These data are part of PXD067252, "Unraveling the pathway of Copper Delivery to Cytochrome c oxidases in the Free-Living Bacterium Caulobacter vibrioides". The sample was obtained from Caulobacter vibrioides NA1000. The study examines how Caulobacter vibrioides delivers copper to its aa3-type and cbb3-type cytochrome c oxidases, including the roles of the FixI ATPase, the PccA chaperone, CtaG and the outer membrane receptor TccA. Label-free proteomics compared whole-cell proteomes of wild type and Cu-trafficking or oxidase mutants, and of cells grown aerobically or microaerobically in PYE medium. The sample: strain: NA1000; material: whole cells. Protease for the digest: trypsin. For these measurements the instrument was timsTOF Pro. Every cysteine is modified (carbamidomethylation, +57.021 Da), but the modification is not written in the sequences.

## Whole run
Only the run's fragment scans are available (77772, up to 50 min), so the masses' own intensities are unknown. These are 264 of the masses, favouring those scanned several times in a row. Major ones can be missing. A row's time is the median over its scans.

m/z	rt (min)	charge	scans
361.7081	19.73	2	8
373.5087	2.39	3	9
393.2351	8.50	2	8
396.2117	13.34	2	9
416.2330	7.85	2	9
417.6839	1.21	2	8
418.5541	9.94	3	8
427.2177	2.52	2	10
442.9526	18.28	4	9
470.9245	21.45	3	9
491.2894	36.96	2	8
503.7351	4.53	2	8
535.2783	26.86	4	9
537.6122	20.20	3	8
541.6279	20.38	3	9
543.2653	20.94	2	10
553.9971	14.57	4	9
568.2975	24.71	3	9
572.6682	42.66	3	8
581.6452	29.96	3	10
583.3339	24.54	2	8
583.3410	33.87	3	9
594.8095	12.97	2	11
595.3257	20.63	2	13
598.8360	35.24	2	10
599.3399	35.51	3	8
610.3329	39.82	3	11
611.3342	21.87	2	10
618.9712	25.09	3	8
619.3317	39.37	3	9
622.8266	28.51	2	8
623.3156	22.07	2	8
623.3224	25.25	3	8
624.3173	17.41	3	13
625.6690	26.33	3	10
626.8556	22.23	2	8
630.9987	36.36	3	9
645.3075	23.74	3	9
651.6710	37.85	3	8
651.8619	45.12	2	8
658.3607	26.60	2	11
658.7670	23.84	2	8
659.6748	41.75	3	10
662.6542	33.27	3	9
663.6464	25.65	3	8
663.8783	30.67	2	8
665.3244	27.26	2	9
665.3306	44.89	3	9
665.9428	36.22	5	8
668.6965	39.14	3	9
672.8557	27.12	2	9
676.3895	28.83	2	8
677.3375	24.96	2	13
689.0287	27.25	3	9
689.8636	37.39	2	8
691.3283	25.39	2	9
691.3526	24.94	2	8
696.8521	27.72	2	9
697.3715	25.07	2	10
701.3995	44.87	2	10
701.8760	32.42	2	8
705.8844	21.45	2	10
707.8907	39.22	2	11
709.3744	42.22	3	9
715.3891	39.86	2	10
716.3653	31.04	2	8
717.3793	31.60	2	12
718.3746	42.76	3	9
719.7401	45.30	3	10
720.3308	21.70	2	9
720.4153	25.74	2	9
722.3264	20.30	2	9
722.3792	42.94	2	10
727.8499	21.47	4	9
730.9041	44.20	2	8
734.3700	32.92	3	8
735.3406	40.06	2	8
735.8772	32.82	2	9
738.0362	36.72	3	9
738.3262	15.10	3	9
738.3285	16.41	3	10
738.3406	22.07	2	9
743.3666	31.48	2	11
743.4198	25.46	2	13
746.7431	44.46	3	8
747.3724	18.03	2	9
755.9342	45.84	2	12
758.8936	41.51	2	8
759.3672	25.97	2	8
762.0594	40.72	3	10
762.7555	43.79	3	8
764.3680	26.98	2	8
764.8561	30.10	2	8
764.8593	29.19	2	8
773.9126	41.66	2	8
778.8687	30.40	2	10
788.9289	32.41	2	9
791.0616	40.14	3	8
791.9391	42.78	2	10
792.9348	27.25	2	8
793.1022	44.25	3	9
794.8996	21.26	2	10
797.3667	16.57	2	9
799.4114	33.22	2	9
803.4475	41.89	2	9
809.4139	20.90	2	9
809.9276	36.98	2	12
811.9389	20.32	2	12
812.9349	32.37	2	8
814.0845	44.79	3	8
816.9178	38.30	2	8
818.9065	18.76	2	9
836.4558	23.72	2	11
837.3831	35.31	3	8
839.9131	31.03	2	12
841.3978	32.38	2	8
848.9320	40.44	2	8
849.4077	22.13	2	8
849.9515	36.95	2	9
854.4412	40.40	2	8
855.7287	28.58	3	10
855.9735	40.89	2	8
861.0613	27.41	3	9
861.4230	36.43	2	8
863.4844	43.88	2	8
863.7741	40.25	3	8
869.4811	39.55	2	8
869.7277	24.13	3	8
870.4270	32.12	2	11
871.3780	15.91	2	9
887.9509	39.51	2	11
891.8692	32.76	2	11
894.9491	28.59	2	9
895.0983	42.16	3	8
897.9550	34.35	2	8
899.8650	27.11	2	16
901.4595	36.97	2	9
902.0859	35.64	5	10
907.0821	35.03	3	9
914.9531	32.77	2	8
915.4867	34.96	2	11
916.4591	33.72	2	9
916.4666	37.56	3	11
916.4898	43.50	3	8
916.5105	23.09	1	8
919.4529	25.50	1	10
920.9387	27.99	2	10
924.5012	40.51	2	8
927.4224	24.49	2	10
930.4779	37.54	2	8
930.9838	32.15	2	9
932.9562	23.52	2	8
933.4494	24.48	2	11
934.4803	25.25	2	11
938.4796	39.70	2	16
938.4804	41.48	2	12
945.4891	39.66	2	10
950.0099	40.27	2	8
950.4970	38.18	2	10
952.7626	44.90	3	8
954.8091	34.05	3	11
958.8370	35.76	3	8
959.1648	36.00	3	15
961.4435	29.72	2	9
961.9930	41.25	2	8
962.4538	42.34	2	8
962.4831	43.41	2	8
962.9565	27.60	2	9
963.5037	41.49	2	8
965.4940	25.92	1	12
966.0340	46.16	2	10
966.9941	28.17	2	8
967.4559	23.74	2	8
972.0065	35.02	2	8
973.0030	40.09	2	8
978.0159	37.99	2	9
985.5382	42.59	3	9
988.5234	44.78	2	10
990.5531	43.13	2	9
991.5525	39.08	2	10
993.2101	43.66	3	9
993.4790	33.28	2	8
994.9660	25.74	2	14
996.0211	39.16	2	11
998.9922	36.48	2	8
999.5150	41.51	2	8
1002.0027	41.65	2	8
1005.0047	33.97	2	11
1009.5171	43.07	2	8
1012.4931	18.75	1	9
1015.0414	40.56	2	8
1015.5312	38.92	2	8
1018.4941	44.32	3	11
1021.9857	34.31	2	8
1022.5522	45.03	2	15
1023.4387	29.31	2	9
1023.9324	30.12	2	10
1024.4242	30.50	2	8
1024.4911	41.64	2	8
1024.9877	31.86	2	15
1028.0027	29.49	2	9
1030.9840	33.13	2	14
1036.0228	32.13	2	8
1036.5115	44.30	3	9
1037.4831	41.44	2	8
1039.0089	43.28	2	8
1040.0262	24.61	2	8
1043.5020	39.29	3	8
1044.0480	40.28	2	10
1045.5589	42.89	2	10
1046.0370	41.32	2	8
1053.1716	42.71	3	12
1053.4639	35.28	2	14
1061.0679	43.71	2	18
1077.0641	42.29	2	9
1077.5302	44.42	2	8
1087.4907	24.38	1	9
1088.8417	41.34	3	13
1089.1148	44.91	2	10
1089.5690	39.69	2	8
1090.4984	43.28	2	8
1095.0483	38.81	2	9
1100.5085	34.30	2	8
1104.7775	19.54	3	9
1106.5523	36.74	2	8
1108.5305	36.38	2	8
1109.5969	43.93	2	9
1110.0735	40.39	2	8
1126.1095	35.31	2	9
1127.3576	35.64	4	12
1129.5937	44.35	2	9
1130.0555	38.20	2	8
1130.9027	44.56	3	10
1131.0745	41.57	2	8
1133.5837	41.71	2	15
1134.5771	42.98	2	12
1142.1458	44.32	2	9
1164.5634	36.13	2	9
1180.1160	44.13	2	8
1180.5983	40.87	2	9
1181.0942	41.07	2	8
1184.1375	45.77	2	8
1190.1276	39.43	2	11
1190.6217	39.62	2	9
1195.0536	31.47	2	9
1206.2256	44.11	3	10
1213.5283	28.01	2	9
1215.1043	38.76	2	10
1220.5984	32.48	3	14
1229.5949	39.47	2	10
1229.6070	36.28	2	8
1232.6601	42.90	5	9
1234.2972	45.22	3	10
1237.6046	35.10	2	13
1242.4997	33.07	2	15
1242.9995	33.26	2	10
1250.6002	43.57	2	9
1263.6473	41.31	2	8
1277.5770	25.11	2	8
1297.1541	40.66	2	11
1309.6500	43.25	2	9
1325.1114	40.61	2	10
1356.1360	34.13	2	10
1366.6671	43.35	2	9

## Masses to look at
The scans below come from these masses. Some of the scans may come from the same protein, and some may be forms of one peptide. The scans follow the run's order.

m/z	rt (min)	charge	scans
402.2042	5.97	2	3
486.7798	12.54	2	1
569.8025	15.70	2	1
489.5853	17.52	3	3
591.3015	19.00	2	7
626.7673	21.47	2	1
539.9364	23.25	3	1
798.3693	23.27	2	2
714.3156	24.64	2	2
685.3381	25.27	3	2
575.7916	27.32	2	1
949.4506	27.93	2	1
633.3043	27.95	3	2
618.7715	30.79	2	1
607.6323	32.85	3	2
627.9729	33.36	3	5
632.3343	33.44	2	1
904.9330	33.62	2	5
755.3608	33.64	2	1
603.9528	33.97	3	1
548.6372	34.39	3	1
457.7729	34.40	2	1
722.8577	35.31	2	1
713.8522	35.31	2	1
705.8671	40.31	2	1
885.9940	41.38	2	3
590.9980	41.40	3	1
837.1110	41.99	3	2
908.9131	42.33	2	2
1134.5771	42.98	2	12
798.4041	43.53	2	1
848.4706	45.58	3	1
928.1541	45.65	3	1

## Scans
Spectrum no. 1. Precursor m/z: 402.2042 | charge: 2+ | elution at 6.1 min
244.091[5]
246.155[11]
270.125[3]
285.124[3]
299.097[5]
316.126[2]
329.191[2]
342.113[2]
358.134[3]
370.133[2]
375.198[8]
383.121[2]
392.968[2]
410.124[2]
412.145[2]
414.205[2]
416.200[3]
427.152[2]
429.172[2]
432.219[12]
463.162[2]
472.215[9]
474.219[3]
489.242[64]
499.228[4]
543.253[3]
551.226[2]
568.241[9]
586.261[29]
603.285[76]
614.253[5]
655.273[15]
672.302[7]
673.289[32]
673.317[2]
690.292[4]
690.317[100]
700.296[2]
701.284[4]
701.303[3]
Assigned peaks:
246.16 y2 +AR
375.20 y3 +E
432.22 y4 +G
489.24 y5 +G
603.29 y6 +N
690.32 y7 +S
414.21 y4-H2O
472.22 y5-NH3
586.26 y6-NH3
672.30 y7-H2O
673.29 y7-NH3
244.09 internal-GGE
316.13 internal-SNGG
358.13 internal-NGGE
Best match: LSNGGEAR [confident]
Source protein: DNA-directed RNA polymerase subunit beta' (rpoC, Q9AAU1)

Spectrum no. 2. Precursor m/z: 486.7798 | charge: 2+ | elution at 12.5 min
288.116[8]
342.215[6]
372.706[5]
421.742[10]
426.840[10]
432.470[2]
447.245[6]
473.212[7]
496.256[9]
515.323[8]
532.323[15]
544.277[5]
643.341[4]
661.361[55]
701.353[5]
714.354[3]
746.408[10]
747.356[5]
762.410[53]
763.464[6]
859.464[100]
Assigned peaks:
532.32 y5
661.36 y6 +E
762.41 y7 +T
859.46 y8 +P
643.34 y6-H2O
372.71 y7-H2O++
Best match: IPTEGAKTR [confident]
Source protein: DNA-directed RNA polymerase subunit beta' (rpoC, Q9AAU1)

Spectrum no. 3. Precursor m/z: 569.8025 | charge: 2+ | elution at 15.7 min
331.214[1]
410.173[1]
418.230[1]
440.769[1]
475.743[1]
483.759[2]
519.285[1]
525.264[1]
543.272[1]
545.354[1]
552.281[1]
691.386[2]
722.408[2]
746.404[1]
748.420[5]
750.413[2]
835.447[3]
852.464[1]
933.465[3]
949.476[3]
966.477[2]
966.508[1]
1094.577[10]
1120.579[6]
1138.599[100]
Assigned peaks:
331.21 y2 +RR
545.35 y4 +LT
852.46 y7 +SGY
966.51 y8 +N
483.76 y8++
519.29 y9++ +A
691.39 y5-NH3
748.42 y6-NH3
835.45 y7-NH3
418.23 y7-NH3++
949.48 y8-NH3
1138.60 precursor
Best match: TANSGYLTRR [fairly confident]
Source protein: DNA-directed RNA polymerase subunit beta' (rpoC, Q9AAU1)

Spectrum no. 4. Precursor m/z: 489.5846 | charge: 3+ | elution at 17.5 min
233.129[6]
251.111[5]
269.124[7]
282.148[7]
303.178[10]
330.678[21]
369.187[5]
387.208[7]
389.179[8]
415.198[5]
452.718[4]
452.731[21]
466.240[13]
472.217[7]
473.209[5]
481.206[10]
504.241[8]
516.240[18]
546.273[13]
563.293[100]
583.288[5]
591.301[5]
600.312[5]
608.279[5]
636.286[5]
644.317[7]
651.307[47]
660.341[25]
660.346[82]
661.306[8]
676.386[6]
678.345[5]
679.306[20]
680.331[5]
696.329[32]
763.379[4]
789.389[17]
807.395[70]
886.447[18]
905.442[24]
Assigned peaks:
303.18 y3 +GAR
466.24 y4 +Y
563.29 y5 +P
282.15 y5++
660.35 y6 +P
330.68 y6++
591.30 y10++
415.20 b3 +ERE
516.24 b4 +T
679.31 b5 +Y
807.40 b6 +K
452.73 b7++ +P
546.27 y5-NH3
269.12 b2-NH3
789.39 b6-H2O
886.45 b7-H2O
651.31 a5
Best match: ERETYKPPYGAR [confident]
Source protein: DNA-directed RNA polymerase subunit beta' (rpoC, Q9AAU1)

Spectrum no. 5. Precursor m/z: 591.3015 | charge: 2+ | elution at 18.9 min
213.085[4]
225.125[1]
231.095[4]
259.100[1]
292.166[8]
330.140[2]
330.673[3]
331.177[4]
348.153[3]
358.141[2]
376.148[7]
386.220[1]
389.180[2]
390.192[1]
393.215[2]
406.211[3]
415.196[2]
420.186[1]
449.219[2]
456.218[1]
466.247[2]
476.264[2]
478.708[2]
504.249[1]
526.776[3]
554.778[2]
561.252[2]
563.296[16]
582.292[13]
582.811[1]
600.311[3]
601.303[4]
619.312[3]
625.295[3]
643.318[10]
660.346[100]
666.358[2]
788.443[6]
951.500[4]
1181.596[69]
Relative to scan 4, the neutral mass is about 285.14 Da lighter. Recurring here: scan 4's y4, y5, y6 and y6++. Shifted by that mass: scan 4's b4 to 231.10 (b2 here).
Assigned peaks:
466.25 y4
563.30 y5 +P
660.35 y6 +P
330.67 y6++
788.44 y7 +K
951.50 y8 +Y
476.26 y8++
526.78 y9++ +T
231.10 b2 +ET
619.31 b5 +YKP
504.25 b9++
449.22 y4-NH3
643.32 y6-NH3
213.09 b2-H2O
376.15 b3-H2O
601.30 b5-H2O
582.29 precursor-H2O++
1181.60 precursor
292.17 internal-YK
389.18 internal-PYGA
393.22 internal-TYK
415.20 internal-PPYG
Best match: ETYKPPYGAR [confident]
Source protein: DNA-directed RNA polymerase subunit beta' (rpoC, Q9AAU1)

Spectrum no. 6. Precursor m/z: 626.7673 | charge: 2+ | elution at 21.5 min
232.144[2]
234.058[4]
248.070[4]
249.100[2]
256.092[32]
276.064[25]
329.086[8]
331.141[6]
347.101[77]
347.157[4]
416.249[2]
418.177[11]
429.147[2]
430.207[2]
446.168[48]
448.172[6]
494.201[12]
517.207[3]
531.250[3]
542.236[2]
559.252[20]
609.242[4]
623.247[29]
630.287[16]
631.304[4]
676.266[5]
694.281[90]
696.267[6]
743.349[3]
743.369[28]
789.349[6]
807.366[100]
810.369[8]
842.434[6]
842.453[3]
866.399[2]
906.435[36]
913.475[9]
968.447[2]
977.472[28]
Assigned peaks:
232.14 y2 +GR
494.20 y4 +M[Oxidation]D
623.25 y5 +E
694.28 y6 +A
807.37 y7 +I
906.44 y8 +V
977.47 y9 +A
276.06 b2 +DC
347.10 b3 +A
446.17 b4 +V
559.25 b5 +I
630.29 b6 +A
430.21 y4-CH4SO
676.27 y6-H2O
743.37 y7-CH4SO
789.35 y7-H2O
842.43 y8-CH4SO
913.48 y9-CH4SO
329.09 b3-H2O
248.07 a2
418.18 a4
331.14 internal-CAV
Best match: DCAVIAEM[Oxidation]DGR [confident]
Source protein: DNA-directed RNA polymerase subunit beta' (rpoC, Q9AAU1)

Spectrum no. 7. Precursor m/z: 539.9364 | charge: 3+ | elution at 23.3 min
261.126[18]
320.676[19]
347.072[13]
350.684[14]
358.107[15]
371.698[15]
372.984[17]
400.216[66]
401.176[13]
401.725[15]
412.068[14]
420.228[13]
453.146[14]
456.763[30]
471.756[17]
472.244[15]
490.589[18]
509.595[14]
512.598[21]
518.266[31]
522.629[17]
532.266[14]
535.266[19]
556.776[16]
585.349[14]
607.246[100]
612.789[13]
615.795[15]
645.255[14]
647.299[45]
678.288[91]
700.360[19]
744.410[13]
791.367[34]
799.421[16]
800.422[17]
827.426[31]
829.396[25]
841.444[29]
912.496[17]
Assigned peaks:
607.25 y5
678.29 y6 +A
791.37 y7 +I
827.43 b7
472.24 y9-H2O++
799.42 a7
Best match: RPKDCAVIAEMDGR [tentative]
Source protein: DNA-directed RNA polymerase subunit beta' (rpoC, Q9AAU1), if the peptide is right

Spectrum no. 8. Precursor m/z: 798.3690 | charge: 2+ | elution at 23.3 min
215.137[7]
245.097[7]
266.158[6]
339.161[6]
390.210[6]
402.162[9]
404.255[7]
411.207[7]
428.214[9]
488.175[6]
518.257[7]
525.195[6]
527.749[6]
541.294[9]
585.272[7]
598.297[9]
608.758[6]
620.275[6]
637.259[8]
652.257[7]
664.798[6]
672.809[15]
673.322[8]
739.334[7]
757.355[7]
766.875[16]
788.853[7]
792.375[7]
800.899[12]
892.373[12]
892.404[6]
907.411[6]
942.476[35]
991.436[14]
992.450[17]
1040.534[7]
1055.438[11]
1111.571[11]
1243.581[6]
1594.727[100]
Assigned peaks:
390.21 y4
598.30 y6 +AH
892.37 y8 +M[Oxidation]M[Oxidation]
1055.44 y9 +Y
620.28 y11++ +AI
428.21 b4
541.29 b5 +I
991.44 y9-CH4SO
339.16 b3-H2O
215.14 a2
Best match: EINAIYM[Oxidation]M[Oxidation]AHSGAR [fairly confident]
Source protein: DNA-directed RNA polymerase subunit beta' (rpoC, Q9AAU1)

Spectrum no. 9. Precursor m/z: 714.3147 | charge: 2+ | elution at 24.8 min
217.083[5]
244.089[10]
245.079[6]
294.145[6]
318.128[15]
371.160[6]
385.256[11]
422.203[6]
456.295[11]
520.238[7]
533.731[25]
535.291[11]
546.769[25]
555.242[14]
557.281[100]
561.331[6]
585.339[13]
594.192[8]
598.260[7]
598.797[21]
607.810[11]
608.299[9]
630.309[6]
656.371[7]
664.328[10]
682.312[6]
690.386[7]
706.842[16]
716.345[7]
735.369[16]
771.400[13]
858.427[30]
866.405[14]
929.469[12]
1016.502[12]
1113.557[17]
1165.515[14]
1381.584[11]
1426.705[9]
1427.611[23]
Assigned peaks:
294.15 y2 +M[Oxidation]K
422.20 y3 +Q
535.29 y4 +L
664.33 y5 +E
735.37 y6 +A
866.41 y7 +M
682.31 precursor-CH4SO++
1427.61 precursor
Best match: VADEM[Oxidation]MAELQM[Oxidation]K [fairly confident]
Source protein: DNA-directed RNA polymerase subunit beta' (rpoC, Q9AAU1)

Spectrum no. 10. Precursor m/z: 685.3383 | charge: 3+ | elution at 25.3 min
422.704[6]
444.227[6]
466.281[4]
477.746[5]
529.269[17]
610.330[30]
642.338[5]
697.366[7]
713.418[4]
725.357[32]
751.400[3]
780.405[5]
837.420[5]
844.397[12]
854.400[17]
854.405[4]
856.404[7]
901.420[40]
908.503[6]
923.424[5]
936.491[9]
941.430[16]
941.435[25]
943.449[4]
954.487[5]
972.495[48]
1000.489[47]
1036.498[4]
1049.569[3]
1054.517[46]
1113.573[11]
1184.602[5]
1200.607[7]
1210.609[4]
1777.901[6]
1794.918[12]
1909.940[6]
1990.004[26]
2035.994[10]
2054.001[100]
Assigned peaks:
466.28 y3 +YKR
610.33 y5 +GS
725.36 y6 +D
854.40 y7 +E
941.43 y8 +S
1054.52 y9 +L
1210.61 y11 +GV
1794.92 y16
1909.94 y17 +D
529.27 b5
697.37 b7 +PA
844.40 b8 +M[Oxidation]
422.70 b8++
901.42 b9 +G
1000.49 b10 +V
1113.57 b11 +L
1200.61 b12 +S
923.42 y8-H2O
1036.50 y9-H2O
1777.90 y16-NH3
780.41 b8-CH4SO
837.42 b9-CH4SO
936.49 b10-CH4SO
1049.57 b11-CH4SO
972.50 a10
2054.00 precursor
Best match: GSDLRPAM[Oxidation]GVLSEDGSYKR [confident]
Source protein: DNA-directed RNA polymerase subunit beta' (rpoC, Q9AAU1)

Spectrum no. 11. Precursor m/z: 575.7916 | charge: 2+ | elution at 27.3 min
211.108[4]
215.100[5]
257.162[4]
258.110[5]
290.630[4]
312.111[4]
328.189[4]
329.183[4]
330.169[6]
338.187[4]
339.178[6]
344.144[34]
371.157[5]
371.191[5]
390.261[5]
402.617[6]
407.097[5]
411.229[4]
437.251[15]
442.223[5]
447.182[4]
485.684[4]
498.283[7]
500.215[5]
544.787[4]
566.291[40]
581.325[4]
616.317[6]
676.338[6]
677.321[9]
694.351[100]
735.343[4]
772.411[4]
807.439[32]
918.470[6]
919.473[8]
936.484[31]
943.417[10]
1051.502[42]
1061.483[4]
Assigned peaks:
338.19 y2 +YR
437.25 y3 +V
566.29 y4 +E
694.35 y5 +Q
807.44 y6 +I
936.48 y7 +E
1051.50 y8 +D
215.10 b2 +VD
344.14 b3 +E
676.34 y5-H2O
677.32 y5-NH3
918.47 y7-H2O
258.11 internal-QE
371.19 internal-EIQ
Best match: VDEIQEVYR [confident]
Source protein: DNA-directed RNA polymerase subunit beta' (rpoC, Q9AAU1)

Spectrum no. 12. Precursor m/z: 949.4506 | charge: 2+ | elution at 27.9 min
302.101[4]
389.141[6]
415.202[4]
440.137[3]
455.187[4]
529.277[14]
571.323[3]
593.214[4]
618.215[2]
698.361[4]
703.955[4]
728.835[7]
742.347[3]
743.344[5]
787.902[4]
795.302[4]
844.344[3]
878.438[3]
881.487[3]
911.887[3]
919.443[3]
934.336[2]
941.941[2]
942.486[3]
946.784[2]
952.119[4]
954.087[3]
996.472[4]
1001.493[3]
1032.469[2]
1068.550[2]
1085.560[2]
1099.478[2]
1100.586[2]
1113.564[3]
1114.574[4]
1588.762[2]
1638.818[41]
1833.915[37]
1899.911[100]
Against scan 10, the neutral mass is about 156.11 Da lighter. Recurring here: scan 10's b5 and b11. Moved by the same mass: scan 10's y16 to 1638.82 (y15 here).
Assigned peaks:
1638.82 y15
529.28 b5
1113.56 b11
742.35 b15-H2O++
1114.57 b11 M+1
Best match: GSDLRPAM[Oxidation]GVLSEDGSYK [tentative]
Source protein: DNA-directed RNA polymerase subunit beta' (rpoC, Q9AAU1), if the peptide is right

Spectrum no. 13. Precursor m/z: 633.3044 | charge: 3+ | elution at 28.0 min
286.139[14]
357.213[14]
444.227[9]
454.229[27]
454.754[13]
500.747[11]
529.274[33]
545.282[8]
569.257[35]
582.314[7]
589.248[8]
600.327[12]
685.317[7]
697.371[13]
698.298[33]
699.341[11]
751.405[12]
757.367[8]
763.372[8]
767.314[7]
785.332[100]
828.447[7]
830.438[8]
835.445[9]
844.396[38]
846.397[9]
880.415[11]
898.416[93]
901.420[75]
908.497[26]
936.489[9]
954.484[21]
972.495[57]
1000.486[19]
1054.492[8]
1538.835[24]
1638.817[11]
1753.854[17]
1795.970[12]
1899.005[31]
Compared with scan 10, this peptide measures about 156.10 Da lighter. The peaks in common include scan 10's b5, b7, b8, b9 and b10. Moved by the same mass: scan 10's y5 to 454.23 (y4 here), y6 to 569.26 (y5 here), y7 to 698.30 (y6 here), y8 to 785.33 (y7 here), y9 to 898.42 (y8 here).
Assigned peaks:
454.23 y4
569.26 y5 +D
698.30 y6 +E
785.33 y7 +S
898.42 y8 +L
1054.49 y10 +GV
685.32 y13++ +PAM[Oxidation]
763.37 y14++ +R
1638.82 y15 +L
1753.85 y16 +D
529.27 b5
697.37 b7 +PA
844.40 b8 +M[Oxidation]
901.42 b9 +G
1000.49 b10 +V
500.75 b10++
767.31 y7-H2O
880.42 y8-H2O
936.49 b10-CH4SO
972.50 a10
357.21 internal-GVLS
Best match: GSDLRPAM[Oxidation]GVLSEDGSYK [confident]
Source protein: DNA-directed RNA polymerase subunit beta' (rpoC, Q9AAU1)

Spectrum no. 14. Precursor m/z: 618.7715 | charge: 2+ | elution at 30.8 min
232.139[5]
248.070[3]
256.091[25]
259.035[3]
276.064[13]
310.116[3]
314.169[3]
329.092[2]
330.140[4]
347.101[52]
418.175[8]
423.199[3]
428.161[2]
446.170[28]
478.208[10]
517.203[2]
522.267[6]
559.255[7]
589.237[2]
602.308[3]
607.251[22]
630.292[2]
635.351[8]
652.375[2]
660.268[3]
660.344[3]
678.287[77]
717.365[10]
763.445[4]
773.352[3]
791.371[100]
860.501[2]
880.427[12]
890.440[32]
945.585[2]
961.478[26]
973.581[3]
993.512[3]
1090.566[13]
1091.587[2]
Against scan 6, this peptide measures about 15.99 Da lighter. Shared peaks include that scan's b2, b3, b4, b5, b6 and y2. Moved by the same mass: scan 6's y4 to 478.21, y5 to 607.25, y6 to 678.29, y7 to 791.37, y8 to 890.44.
Assigned peaks:
232.14 y2 +GR
478.21 y4 +MD
607.25 y5 +E
678.29 y6 +A
791.37 y7 +I
890.44 y8 +V
961.48 y9 +A
276.06 b2 +DC
347.10 b3 +A
446.17 b4 +V
559.26 b5 +I
630.29 b6 +A
330.14 y3-NH3
589.24 y5-H2O
329.09 b3-H2O
428.16 b4-H2O
248.07 a2
418.18 a4
314.17 internal-IAE
Best match: DCAVIAEMDGR [confident]
Source protein: DNA-directed RNA polymerase subunit beta' (rpoC, Q9AAU1)
Probable second peptide in the scan: HGDIVLKPLYGGGGSGVAR, 3+, precursor 618.34. Ions: b3 310.12, b4 423.20, b5 522.27, b6 635.35, y8 660.34, y9 717.37, b7 763.45, b8 860.50, y10 880.43, b9 973.58, y11 993.51, y12 1090.57

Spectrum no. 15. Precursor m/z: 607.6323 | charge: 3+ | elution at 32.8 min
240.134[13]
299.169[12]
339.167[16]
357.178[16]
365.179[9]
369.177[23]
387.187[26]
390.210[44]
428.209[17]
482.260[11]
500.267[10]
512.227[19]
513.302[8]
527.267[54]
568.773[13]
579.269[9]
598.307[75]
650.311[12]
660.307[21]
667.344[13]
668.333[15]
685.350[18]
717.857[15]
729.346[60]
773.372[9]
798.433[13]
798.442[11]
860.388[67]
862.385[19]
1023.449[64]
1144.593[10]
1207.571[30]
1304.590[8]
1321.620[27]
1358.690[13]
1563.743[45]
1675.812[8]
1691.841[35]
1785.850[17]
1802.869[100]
Assigned peaks:
390.21 y4
527.27 y5 +H
598.31 y6 +A
729.35 y7 +M
365.18 y7++
860.39 y8 +M
1023.45 y9 +Y
512.23 y9++
568.77 y10++ +I
1207.57 y11 +A
1321.62 y12 +N
717.86 y13++ +I
1563.74 y14 +E
1691.84 y15 +K
387.19 b3 +EKE
500.27 b4 +I
685.35 b6 +NA
798.43 b7 +I
1304.59 y12-NH3
773.37 y14-H2O++
240.13 b2-H2O
369.18 b3-H2O
482.26 b4-H2O
667.34 b6-H2O
668.33 b6-NH3
299.17 internal-INA
339.17 internal-EIN-H2O
357.18 internal-EIN
Best match: EKEINAIYMMAHSGAR [confident]
Source protein: DNA-directed RNA polymerase subunit beta' (rpoC, Q9AAU1)

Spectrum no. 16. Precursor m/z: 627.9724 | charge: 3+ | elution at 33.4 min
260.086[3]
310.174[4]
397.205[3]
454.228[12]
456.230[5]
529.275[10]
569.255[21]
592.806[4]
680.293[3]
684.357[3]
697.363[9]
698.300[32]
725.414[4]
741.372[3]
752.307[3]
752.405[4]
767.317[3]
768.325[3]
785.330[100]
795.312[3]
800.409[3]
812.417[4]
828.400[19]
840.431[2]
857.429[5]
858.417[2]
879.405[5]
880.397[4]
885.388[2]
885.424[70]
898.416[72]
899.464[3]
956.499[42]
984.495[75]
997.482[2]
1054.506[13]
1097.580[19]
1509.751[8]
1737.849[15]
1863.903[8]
Relative to scan 13, the neutral mass is about 16.00 Da lighter. The peaks in common include that scan's b5, b7, y4, y5, y6, y7, y8 and y10. Shifted by that mass: scan 13's b8 to 828.40, b9 to 885.42, b10 to 984.50, y16 to 1737.85.
Assigned peaks:
310.17 y2 +YK
397.21 y3 +S
454.23 y4 +G
569.26 y5 +D
698.30 y6 +E
785.33 y7 +S
898.42 y8 +L
997.48 y9 +V
1054.51 y10 +G
1509.75 y14
1737.85 y16 +DL
260.09 b3 +GSD
529.28 b5 +LR
697.36 b7 +PA
828.40 b8 +M
885.42 b9 +G
984.50 b10 +V
1097.58 b11 +L
592.81 b12++ +S
680.29 y6-H2O
767.32 y7-H2O
880.40 y8-H2O
800.41 a8
857.43 a9
956.50 a10
456.23 internal-PAMGV
Best match: GSDLRPAMGVLSEDGSYK [confident]
Source protein: DNA-directed RNA polymerase subunit beta' (rpoC, Q9AAU1)

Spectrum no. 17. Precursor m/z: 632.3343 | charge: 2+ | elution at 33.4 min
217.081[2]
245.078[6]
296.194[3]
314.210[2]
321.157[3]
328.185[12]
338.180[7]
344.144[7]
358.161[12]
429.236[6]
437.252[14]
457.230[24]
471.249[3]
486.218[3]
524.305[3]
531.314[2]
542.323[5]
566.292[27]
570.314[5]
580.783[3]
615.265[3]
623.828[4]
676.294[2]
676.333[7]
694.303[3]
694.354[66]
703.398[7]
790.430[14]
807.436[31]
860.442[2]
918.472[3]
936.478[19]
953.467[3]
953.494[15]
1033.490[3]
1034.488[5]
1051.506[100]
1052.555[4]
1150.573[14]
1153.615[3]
Compared with scan 11, the neutral mass is about 113.09 Da heavier. Recurring here: scan 11's y2, y3, y4, y5, y6, y7 and y8. Moved by the same mass: that scan's b2 to 328.19 (b3 here), b3 to 457.23 (b4 here).
Assigned peaks:
338.18 y2 +YR
437.25 y3 +V
566.29 y4 +E
694.35 y5 +Q
807.44 y6 +I
936.48 y7 +E
1051.51 y8 +D
1150.57 y9 +V
328.19 b3 +LVD
457.23 b4 +E
570.31 b5 +I
321.16 y2-NH3
676.33 y5-H2O
918.47 y7-H2O
1033.49 y8-H2O
1034.49 y8-NH3
429.24 a4
542.32 a5
217.08 internal-DE-CO
245.08 internal-DE
344.14 internal-VDE
358.16 internal-DEI
486.22 internal-DEIQ
Best match: LVDEIQEVYR [confident]
Source protein: DNA-directed RNA polymerase subunit beta' (rpoC, Q9AAU1)

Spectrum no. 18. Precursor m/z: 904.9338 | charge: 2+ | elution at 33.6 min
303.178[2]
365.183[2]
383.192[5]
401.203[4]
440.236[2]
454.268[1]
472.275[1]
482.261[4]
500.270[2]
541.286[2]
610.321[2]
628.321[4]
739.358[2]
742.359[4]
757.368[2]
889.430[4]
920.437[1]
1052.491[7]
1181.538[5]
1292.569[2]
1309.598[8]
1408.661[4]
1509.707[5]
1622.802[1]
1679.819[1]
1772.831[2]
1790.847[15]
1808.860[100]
Assigned peaks:
303.18 y3 +GAR
440.24 y4 +H
541.29 y5 +T
742.36 y7 +NS
889.43 y8 +F
1052.49 y9 +Y
1309.60 y11 +QE
1408.66 y12 +V
1509.71 y13 +T
1622.80 y14 +L
1679.82 y15 +G
401.20 b4
500.27 b5 +V
628.32 b6 +Q
757.37 b7 +E
920.44 b8 +Y
1181.54 b10 +FN
1292.57 y11-NH3
383.19 b4-H2O
482.26 b5-H2O
610.32 b6-H2O
739.36 b7-H2O
472.28 a5
1808.86 precursor
Best match: EGLTVQEYFNSTHGAR [confident]
Source protein: DNA-directed RNA polymerase subunit beta' (rpoC, Q9AAU1)

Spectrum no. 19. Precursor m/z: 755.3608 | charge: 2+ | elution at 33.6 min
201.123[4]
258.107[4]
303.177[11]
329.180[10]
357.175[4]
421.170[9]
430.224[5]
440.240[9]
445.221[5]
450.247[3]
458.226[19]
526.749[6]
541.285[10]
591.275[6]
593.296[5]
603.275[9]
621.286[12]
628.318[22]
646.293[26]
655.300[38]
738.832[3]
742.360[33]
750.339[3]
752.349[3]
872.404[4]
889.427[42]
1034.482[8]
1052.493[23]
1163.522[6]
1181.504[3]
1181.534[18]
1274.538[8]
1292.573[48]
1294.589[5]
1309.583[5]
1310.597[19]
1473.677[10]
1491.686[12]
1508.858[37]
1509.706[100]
Relative to scan 18, the neutral mass is about 299.15 Da lighter. Recurring here: that scan's y3, y4, y5, y7, y8, y9 and y11. Shifted by that mass: that scan's b5 to 201.12 (b2 here), b6 to 329.18 (b3 here), b7 to 458.23 (b4 here), b8 to 621.29 (b5 here).
Assigned peaks:
303.18 y3 +GAR
440.24 y4 +H
541.29 y5 +T
628.32 y6 +S
742.36 y7 +N
889.43 y8 +F
445.22 y8++
1052.49 y9 +Y
526.75 y9++
1181.53 y10 +E
591.28 y10++
1309.58 y11 +Q
655.30 y11++
201.12 b2 +TV
329.18 b3 +Q
458.23 b4 +E
621.29 b5 +Y
872.40 y8-NH3
1034.48 y9-H2O
1163.52 y10-H2O
1292.57 y11-NH3
646.29 y11-H2O++
603.28 b5-H2O
750.34 b6-H2O
593.30 a5
1509.71 precursor
258.11 internal-QE
357.18 internal-VQE
421.17 internal-QEY
Best match: TVQEYFNSTHGAR [confident]
Source protein: DNA-directed RNA polymerase subunit beta' (rpoC, Q9AAU1)

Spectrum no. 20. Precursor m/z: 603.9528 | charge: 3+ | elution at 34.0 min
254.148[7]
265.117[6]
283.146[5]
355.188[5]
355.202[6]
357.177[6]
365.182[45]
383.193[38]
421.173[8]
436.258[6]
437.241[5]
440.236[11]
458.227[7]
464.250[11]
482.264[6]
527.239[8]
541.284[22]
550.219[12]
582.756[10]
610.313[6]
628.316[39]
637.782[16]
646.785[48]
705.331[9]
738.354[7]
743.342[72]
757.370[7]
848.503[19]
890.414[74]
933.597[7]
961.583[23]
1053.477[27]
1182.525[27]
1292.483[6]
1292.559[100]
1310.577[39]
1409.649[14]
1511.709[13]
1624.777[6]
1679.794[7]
Relative to scan 18, the neutral mass is about 0.98 Da heavier. Recurring here: scan 18's b7, y4 and y5. Shifted by that mass: scan 18's b10 to 1182.53, y7 to 743.34, y8 to 890.41, y9 to 1053.48, y11 to 1310.58.
Assigned peaks:
440.24 y4
541.28 y5 +T
628.32 y6 +S
743.34 y7 +N[Deamidated]
890.41 y8 +F
1053.48 y9 +Y
527.24 y9++
1310.58 y11 +QE
1409.65 y12 +V
705.33 y12++
757.37 b7
1182.53 b10 +YFN[Deamidated]
582.76 y10-H2O++
1292.56 y11-H2O
646.79 y11-H2O++
383.19 b4-H2O
482.26 b5-H2O
610.31 b6-H2O
357.18 internal-VQE
421.17 internal-QEY
458.23 internal-TVQE
Best match: EGLTVQEYFN[Deamidated]STHGAR [confident]
Source protein: DNA-directed RNA polymerase subunit beta' (rpoC, Q9AAU1)

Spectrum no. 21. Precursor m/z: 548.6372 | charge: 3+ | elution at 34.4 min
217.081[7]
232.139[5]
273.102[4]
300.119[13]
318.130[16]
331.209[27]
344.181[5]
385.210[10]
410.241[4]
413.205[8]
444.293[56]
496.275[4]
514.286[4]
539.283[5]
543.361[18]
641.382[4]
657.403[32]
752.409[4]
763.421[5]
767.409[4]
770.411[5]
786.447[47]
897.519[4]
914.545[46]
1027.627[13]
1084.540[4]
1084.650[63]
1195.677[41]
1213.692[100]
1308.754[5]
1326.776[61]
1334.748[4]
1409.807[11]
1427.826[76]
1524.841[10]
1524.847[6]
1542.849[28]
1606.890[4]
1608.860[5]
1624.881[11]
Assigned peaks:
232.14 y2 +GR
331.21 y3 +V
444.29 y4 +I
543.36 y5 +V
657.40 y6 +N
786.45 y7 +E
914.55 y8 +K
1027.63 y9 +L
1084.65 y10 +G
1213.69 y11 +E
1326.78 y12 +L
1427.83 y13 +T
1542.85 y14 +D
217.08 b2 +TD
318.13 b3 +T
385.21 y7-NH3++
897.52 y8-NH3
1195.68 y11-H2O
1308.75 y12-H2O
1409.81 y13-H2O
1524.84 y14-H2O
763.42 y14-NH3++
300.12 b3-H2O
413.21 b4-H2O
344.18 internal-TLE
Best match: TDTLEGLKENVIVGR [confident]
Source protein: DNA-directed RNA polymerase subunit beta' (rpoC, Q9AAU1)

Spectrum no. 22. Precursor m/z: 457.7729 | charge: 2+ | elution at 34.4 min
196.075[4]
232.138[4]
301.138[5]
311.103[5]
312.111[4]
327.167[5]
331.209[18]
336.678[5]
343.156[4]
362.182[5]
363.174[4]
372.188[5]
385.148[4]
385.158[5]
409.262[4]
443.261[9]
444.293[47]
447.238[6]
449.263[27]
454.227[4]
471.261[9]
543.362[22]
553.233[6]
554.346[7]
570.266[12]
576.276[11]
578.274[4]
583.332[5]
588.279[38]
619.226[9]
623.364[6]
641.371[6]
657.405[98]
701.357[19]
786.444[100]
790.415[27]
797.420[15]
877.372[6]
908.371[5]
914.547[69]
Against scan 21, the neutral mass is about 729.36 Da lighter. Recurring here: scan 21's y2, y3, y4, y5, y6 and y7.
Assigned peaks:
232.14 y2 +GR
331.21 y3 +V
444.29 y4 +I
543.36 y5 +V
657.41 y6 +N
786.44 y7 +E
372.19 b3 +KEN
471.26 b4 +V
454.23 b4-NH3
443.26 a4
449.26 precursor-NH3++
914.55 precursor
Best match: KENVIVGR [confident]
Source protein: DNA-directed RNA polymerase subunit beta' (rpoC, Q9AAU1)

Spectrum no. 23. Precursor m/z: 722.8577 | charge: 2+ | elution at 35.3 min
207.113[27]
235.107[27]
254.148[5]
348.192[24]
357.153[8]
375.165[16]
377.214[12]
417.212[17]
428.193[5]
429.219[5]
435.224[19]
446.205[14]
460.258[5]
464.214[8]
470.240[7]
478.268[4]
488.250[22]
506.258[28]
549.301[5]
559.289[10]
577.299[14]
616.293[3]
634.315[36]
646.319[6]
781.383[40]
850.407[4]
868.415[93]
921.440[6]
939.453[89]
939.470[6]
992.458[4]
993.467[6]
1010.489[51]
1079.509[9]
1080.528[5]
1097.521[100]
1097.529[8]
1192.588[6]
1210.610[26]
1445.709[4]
Assigned peaks:
377.21 y3 +TTR
634.32 y5 +QE
781.38 y6 +F
868.42 y7 +S
1010.49 y9 +AA
1097.52 y10 +S
1210.61 y11 +I
235.11 b2 +SF
348.19 b3 +I
435.22 b4 +S
506.26 b5 +A
577.30 b6 +A
939.45 b9 +SFQ
850.41 y7-H2O
993.47 y9-NH3
1079.51 y10-H2O
1192.59 y11-H2O
417.21 b4-H2O
488.25 b5-H2O
559.29 b6-H2O
646.32 b7-H2O
921.44 b9-H2O
207.11 a2
478.27 a5
549.30 a6
Best match: SFISAASFQETTR [confident]
Source protein: DNA-directed RNA polymerase subunit beta' (rpoC, Q9AAU1)

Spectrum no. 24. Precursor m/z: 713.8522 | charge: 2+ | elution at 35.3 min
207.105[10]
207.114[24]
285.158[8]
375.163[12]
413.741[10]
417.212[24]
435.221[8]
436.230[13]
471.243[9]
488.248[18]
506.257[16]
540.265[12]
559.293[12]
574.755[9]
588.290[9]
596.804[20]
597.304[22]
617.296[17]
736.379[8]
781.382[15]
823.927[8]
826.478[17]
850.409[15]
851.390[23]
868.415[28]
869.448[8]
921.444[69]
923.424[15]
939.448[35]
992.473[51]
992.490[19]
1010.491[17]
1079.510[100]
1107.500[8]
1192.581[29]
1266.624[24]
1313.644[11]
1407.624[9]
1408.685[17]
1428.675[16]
Assigned peaks: none made
Best match: unidentified

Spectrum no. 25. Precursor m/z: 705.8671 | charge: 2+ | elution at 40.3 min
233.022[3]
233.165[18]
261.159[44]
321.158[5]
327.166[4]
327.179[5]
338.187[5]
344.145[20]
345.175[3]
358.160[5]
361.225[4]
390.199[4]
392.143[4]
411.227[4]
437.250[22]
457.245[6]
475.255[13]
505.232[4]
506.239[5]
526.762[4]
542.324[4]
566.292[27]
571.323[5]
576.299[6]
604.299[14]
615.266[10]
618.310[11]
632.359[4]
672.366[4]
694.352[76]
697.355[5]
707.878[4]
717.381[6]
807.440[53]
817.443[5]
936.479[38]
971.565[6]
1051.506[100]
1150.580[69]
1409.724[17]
Compared with scan 17, this peptide measures about 147.07 Da heavier. Recurring here: scan 17's y2, y3, y4, y5, y6, y7, y8 and y9. Shifted by that mass: scan 17's b3 to 475.26 (b4 here), b4 to 604.30 (b5 here), b5 to 717.38 (b6 here).
Assigned peaks:
338.19 y2 +YR
437.25 y3 +V
566.29 y4 +E
694.35 y5 +Q
807.44 y6 +I
936.48 y7 +E
1051.51 y8 +D
1150.58 y9 +V
261.16 b2 +FL
475.26 b4 +VD
604.30 b5 +E
717.38 b6 +I
321.16 y2-NH3
457.25 b4-H2O
233.17 a2
576.30 a5
697.36 precursor-NH3++
344.15 internal-VDE
358.16 internal-DEI
Best match: FLVDEIQEVYR [confident]
Source protein: DNA-directed RNA polymerase subunit beta' (rpoC, Q9AAU1)

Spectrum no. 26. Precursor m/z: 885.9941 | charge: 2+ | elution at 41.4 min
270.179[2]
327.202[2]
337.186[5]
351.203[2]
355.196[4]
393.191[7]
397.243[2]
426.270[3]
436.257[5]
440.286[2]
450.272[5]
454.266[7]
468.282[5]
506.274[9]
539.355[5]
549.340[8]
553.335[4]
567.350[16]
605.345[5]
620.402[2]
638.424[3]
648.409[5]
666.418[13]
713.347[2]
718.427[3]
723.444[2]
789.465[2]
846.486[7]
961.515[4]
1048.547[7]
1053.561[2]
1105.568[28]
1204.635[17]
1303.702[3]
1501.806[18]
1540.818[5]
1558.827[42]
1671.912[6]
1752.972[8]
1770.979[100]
Assigned peaks:
393.19 y3 +MSR
506.27 y4 +I
605.35 y5 +V
718.43 y6 +L
789.47 y7 +A
846.49 y8 +G
961.52 y9 +D
1048.55 y10 +S
1105.57 y11 +G
1204.64 y12 +V
1303.70 y13 +V
1501.81 y15 +PT
1558.83 y16 +G
1671.91 y17 +I
270.18 b3 +VIG
468.28 b5 +PT
567.35 b6 +V
666.42 b7 +V
723.44 b8 +G
1053.56 b12
1540.82 y16-H2O
450.27 b5-H2O
549.34 b6-H2O
648.41 b7-H2O
440.29 a5
539.36 a6
638.42 a7
1770.98 precursor
355.20 internal-GPTV
397.24 internal-PTVV
454.27 internal-PTVVG
Best match: VIGPTVVGSDGALVIMSR [confident]
Source protein: DNA-directed RNA polymerase subunit beta' (rpoC, Q9AAU1)

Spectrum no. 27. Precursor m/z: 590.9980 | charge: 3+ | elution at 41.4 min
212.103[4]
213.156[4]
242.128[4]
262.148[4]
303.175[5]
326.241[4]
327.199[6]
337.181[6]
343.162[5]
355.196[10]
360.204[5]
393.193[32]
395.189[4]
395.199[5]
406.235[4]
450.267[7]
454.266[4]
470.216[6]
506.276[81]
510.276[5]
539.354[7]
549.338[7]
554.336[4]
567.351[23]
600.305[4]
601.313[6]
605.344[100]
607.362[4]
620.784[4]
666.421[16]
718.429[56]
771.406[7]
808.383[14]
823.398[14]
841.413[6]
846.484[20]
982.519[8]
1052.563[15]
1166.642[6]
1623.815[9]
The same neutral mass as scan 26, at another charge and at about the same time. The peaks in common include scan 26's b6, b7, y3, y4, y5, y6 and y8.
Assigned peaks:
262.15 y2 +SR
393.19 y3 +M
506.28 y4 +I
605.34 y5 +V
303.18 y5++
718.43 y6 +L
846.48 y8 +GA
213.16 b2 +VI
567.35 b6
666.42 b7 +V
982.52 b11
1166.64 b13 +AL
771.41 y16-NH3++
450.27 b5-H2O
549.34 b6-H2O
539.35 a6
326.24 internal-LVI
355.20 internal-GPTV
454.27 internal-PTVVG
Best match: VIGPTVVGSDGALVIMSR [confident]
Source protein: DNA-directed RNA polymerase subunit beta' (rpoC, Q9AAU1)

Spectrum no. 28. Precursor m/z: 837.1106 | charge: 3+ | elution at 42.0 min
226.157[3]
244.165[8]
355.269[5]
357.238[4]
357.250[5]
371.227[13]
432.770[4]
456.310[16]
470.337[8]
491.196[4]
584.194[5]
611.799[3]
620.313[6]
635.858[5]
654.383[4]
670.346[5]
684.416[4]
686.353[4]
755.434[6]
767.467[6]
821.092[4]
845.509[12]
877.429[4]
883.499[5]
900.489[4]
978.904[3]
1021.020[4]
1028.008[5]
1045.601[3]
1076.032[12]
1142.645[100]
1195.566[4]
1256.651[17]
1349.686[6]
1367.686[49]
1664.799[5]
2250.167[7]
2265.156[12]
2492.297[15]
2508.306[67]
Assigned peaks:
244.17 y2 +PK
357.25 y3 +I
470.34 y4 +L
845.51 y7 +VEF
1045.60 y9 +EA
1142.65 y10 +P
635.86 y11++ +Q
355.27 b3 +IKI
456.31 b4 +T
767.47 b7 +PDV
620.31 b12++
1367.69 b13 +Q
1664.80 b16 +PEA
226.16 y2-H2O
2250.17 y21-H2O
611.80 b12-NH3++
1349.69 b13-H2O
Best match: IKITPDVDADGNQPEAVEFLIPK [fairly confident]
Source protein: DNA-directed RNA polymerase subunit beta' (rpoC, Q9AAU1)

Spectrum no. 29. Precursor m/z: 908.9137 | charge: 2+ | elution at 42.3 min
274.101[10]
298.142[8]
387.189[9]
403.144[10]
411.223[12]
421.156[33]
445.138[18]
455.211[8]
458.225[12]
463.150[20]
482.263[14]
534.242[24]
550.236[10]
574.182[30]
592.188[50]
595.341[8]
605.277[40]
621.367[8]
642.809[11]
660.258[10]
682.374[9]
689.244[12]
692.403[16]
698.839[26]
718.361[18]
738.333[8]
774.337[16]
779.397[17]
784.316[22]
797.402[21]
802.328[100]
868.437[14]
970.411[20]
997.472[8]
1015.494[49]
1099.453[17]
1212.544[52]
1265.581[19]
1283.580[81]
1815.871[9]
Assigned peaks:
421.16 y4
534.24 y5 +L
605.28 y6 +A
718.36 y7 +I
1015.49 y10 +PAE
463.15 b4
592.19 b5 +E
689.24 b6 +P
802.33 b7 +L
970.41 b9 +PA
1099.45 b10 +E
1212.54 b11 +I
1283.58 b12 +A
403.14 y4-H2O
445.14 b4-H2O
574.18 b5-H2O
738.33 b7-CH4SO
784.32 b7-H2O
1265.58 b12-H2O
774.34 a7
274.10 internal-SDA
298.14 internal-PAE
387.19 internal-ALSD
411.22 internal-LPAE
482.26 internal-PAEIA
595.34 internal-PAEIAL
Best match: EDAM[Oxidation]EPLPAEIALSDAE [confident]
Source protein: DNA-directed RNA polymerase subunit beta' (rpoC, Q9AAU1)

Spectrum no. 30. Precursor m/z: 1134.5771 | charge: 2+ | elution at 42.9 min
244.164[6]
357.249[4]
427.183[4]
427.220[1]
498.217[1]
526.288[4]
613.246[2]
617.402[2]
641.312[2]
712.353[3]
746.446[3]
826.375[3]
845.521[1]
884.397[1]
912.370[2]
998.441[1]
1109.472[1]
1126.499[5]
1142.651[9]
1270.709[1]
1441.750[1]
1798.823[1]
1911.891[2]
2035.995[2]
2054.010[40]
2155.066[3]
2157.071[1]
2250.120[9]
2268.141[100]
Against scan 28, this peptide measures about 241.17 Da lighter. Recurring here: that scan's y2, y3, y7 and y10. Shifted by that mass: scan 28's b7 to 526.29 (b5 here), b13 to 1126.50 (b11 here).
Assigned peaks:
244.16 y2 +PK
357.25 y3 +I
617.40 y5 +FL
746.45 y6 +E
845.52 y7 +V
1142.65 y10 +PEA
1270.71 y11 +Q
1441.75 y13 +GN
2054.01 y19
2155.07 y20 +T
427.22 b4
526.29 b5 +V
641.31 b6 +D
712.35 b7 +A
884.40 b9 +DG
998.44 b10 +N
1126.50 b11 +Q
1798.82 b17
1911.89 b18 +L
2036.00 y19-H2O
1109.47 b11-NH3
2268.14 precursor
427.18 internal-PDVD
498.22 internal-PDVDA
613.25 internal-PDVDAD
Best match: ITPDVDADGNQPEAVEFLIPK [confident]
Source protein: DNA-directed RNA polymerase subunit beta' (rpoC, Q9AAU1)

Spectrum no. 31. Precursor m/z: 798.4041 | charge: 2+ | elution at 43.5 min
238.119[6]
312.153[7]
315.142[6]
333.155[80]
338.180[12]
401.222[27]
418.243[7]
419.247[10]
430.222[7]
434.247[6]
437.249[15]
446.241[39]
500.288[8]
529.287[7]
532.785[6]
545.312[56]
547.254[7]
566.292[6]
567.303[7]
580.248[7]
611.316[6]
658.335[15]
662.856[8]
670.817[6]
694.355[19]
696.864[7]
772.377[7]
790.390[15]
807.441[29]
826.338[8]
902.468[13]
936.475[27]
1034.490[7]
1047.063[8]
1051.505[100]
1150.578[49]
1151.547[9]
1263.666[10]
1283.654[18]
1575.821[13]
Relative to scan 25, the neutral mass is about 185.07 Da heavier. The peaks in common include scan 25's y2, y3, y4, y5, y6, y7, y8 and y9. Shifted by that mass: that scan's b2 to 446.24 (b4 here), b6 to 902.47 (b8 here).
Assigned peaks:
338.18 y2 +YR
437.25 y3 +V
566.29 y4 +E
694.36 y5 +Q
807.44 y6 +I
936.48 y7 +E
1051.51 y8 +D
1150.58 y9 +V
1263.67 y10 +L
333.16 b3 +ANF
446.24 b4 +L
545.31 b5 +V
902.47 b8 +DEI
1034.49 y8-NH3
696.86 y11-H2O++
315.14 b3-H2O
418.24 a4
Best match: ANFLVDEIQEVYR [confident]
Source protein: DNA-directed RNA polymerase subunit beta' (rpoC, Q9AAU1)

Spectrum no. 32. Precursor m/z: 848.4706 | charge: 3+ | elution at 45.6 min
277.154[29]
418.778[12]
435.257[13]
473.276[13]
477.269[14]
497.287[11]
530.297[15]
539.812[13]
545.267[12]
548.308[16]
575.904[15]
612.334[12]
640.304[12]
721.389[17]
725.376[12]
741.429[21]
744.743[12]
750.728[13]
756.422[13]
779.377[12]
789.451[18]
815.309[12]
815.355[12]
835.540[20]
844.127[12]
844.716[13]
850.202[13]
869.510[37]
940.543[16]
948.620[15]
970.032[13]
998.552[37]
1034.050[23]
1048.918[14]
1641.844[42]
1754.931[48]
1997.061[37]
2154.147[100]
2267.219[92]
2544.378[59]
Assigned peaks:
741.43 y7
869.51 y8 +K
435.26 y8++
1641.84 y16
1754.93 y17 +L
970.03 y19++ +AI
998.55 y20++ +G
1034.05 y21++ +A
2154.15 y22 +S
2267.22 y23 +L
277.15 b2 +YL
477.27 b4 +LS
548.31 b5 +A
789.45 b8 +GAI
530.30 b5-H2O
Best match: YLLSAGAILSVADGDEVKPGEVIAR [fairly confident]
Source protein: DNA-directed RNA polymerase subunit beta' (rpoC, Q9AAU1)

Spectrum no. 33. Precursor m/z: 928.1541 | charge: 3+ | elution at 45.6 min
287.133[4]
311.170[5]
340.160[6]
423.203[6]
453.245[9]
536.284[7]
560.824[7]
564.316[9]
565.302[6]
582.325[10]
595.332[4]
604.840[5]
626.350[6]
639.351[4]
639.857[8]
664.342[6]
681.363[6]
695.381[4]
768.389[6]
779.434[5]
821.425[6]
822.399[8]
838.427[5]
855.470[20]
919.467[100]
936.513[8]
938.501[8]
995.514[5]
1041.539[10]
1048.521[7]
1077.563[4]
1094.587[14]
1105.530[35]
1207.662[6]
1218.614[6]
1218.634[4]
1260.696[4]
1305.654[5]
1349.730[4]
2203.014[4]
Assigned peaks:
423.20 y3 +TM[Oxidation]R
536.28 y4 +L
664.34 y5 +Q
822.40 y7 +GT
919.47 y8 +P
1048.52 y9 +E
1105.53 y10 +G
1218.61 y11 +I
1305.65 y12 +S
582.33 b6
639.35 b7 +G
768.39 b8 +E
938.50 b10 +AV
995.51 b11 +G
1094.59 b12 +V
1207.66 b13 +I
1349.73 b15 +AA
855.47 y8-CH4SO
1041.54 y10-CH4SO
564.32 b6-H2O
565.30 b6-NH3
821.43 b9-H2O
1077.56 b12-NH3
1260.70 b14-H2O
287.13 internal-AQS
311.17 internal-PVN
Best match: GTPVNIGEAVGVIAAQSIGEPGTQLTM[Oxidation]R [confident]
Source protein: DNA-directed RNA polymerase subunit beta' (rpoC, Q9AAU1)

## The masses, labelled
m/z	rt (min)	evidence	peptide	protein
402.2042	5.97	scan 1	LSNGGEAR	rpoC
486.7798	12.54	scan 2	IPTEGAKTR	rpoC
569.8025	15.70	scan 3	TANSGYLTRR	rpoC
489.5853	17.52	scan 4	ERETYKPPYGAR	rpoC
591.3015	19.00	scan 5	ETYKPPYGAR	rpoC
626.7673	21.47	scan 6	DCAVIAEM[Oxidation]DGR	rpoC
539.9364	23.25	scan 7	RPKDCAVIAEMDGR (uncertain)	rpoC, if the peptide is right
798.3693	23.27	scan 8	EINAIYM[Oxidation]M[Oxidation]AHSGAR	rpoC
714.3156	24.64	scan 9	VADEM[Oxidation]MAELQM[Oxidation]K	rpoC
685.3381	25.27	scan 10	GSDLRPAM[Oxidation]GVLSEDGSYKR	rpoC
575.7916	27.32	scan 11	VDEIQEVYR	rpoC
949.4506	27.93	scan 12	GSDLRPAM[Oxidation]GVLSEDGSYK (uncertain)	rpoC, if the peptide is right
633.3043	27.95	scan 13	GSDLRPAM[Oxidation]GVLSEDGSYK	rpoC
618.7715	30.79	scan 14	DCAVIAEMDGR	rpoC
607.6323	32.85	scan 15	EKEINAIYMMAHSGAR	rpoC
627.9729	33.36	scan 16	GSDLRPAMGVLSEDGSYK	rpoC
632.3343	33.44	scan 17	LVDEIQEVYR	rpoC
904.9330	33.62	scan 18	EGLTVQEYFNSTHGAR	rpoC
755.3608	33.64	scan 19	TVQEYFNSTHGAR	rpoC
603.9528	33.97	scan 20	EGLTVQEYFN[Deamidated]STHGAR	rpoC
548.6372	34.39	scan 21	TDTLEGLKENVIVGR	rpoC
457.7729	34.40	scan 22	KENVIVGR	rpoC
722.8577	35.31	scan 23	SFISAASFQETTR	rpoC
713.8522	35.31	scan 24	unassigned	-
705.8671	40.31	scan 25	FLVDEIQEVYR	rpoC
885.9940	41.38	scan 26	VIGPTVVGSDGALVIMSR	rpoC
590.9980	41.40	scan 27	VIGPTVVGSDGALVIMSR	rpoC
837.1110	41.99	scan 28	IKITPDVDADGNQPEAVEFLIPK	rpoC
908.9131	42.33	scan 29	EDAM[Oxidation]EPLPAEIALSDAE	rpoC
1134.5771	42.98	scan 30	ITPDVDADGNQPEAVEFLIPK	rpoC
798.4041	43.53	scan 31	ANFLVDEIQEVYR	rpoC
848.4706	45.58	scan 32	YLLSAGAILSVADGDEVKPGEVIAR	rpoC
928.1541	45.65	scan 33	GTPVNIGEAVGVIAAQSIGEPGTQLTM[Oxidation]R	rpoC

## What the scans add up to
- Scans 1, 2, 3, 4, 5, 6, 8, 9, 10, 11, 13, 14, 15, 16, 17, 18, 19, 20, 21, 22, 23, 25, 26, 27, 28, 29, 30, 31, 32 and 33: 26 peptides of DNA-directed RNA polymerase subunit beta' (rpoC, Q9AAU1). These scans cover residues 693-704, 712-727, 761-776, 786-795, 902-929, 955-972, 984-995, 1063-1123, 1143-1153, 1166-1188, 1226-1238, 1314-1326, 1337-1351 and 1380-1396 of its 1396 residues. Scans 7 and 12 may belong here too.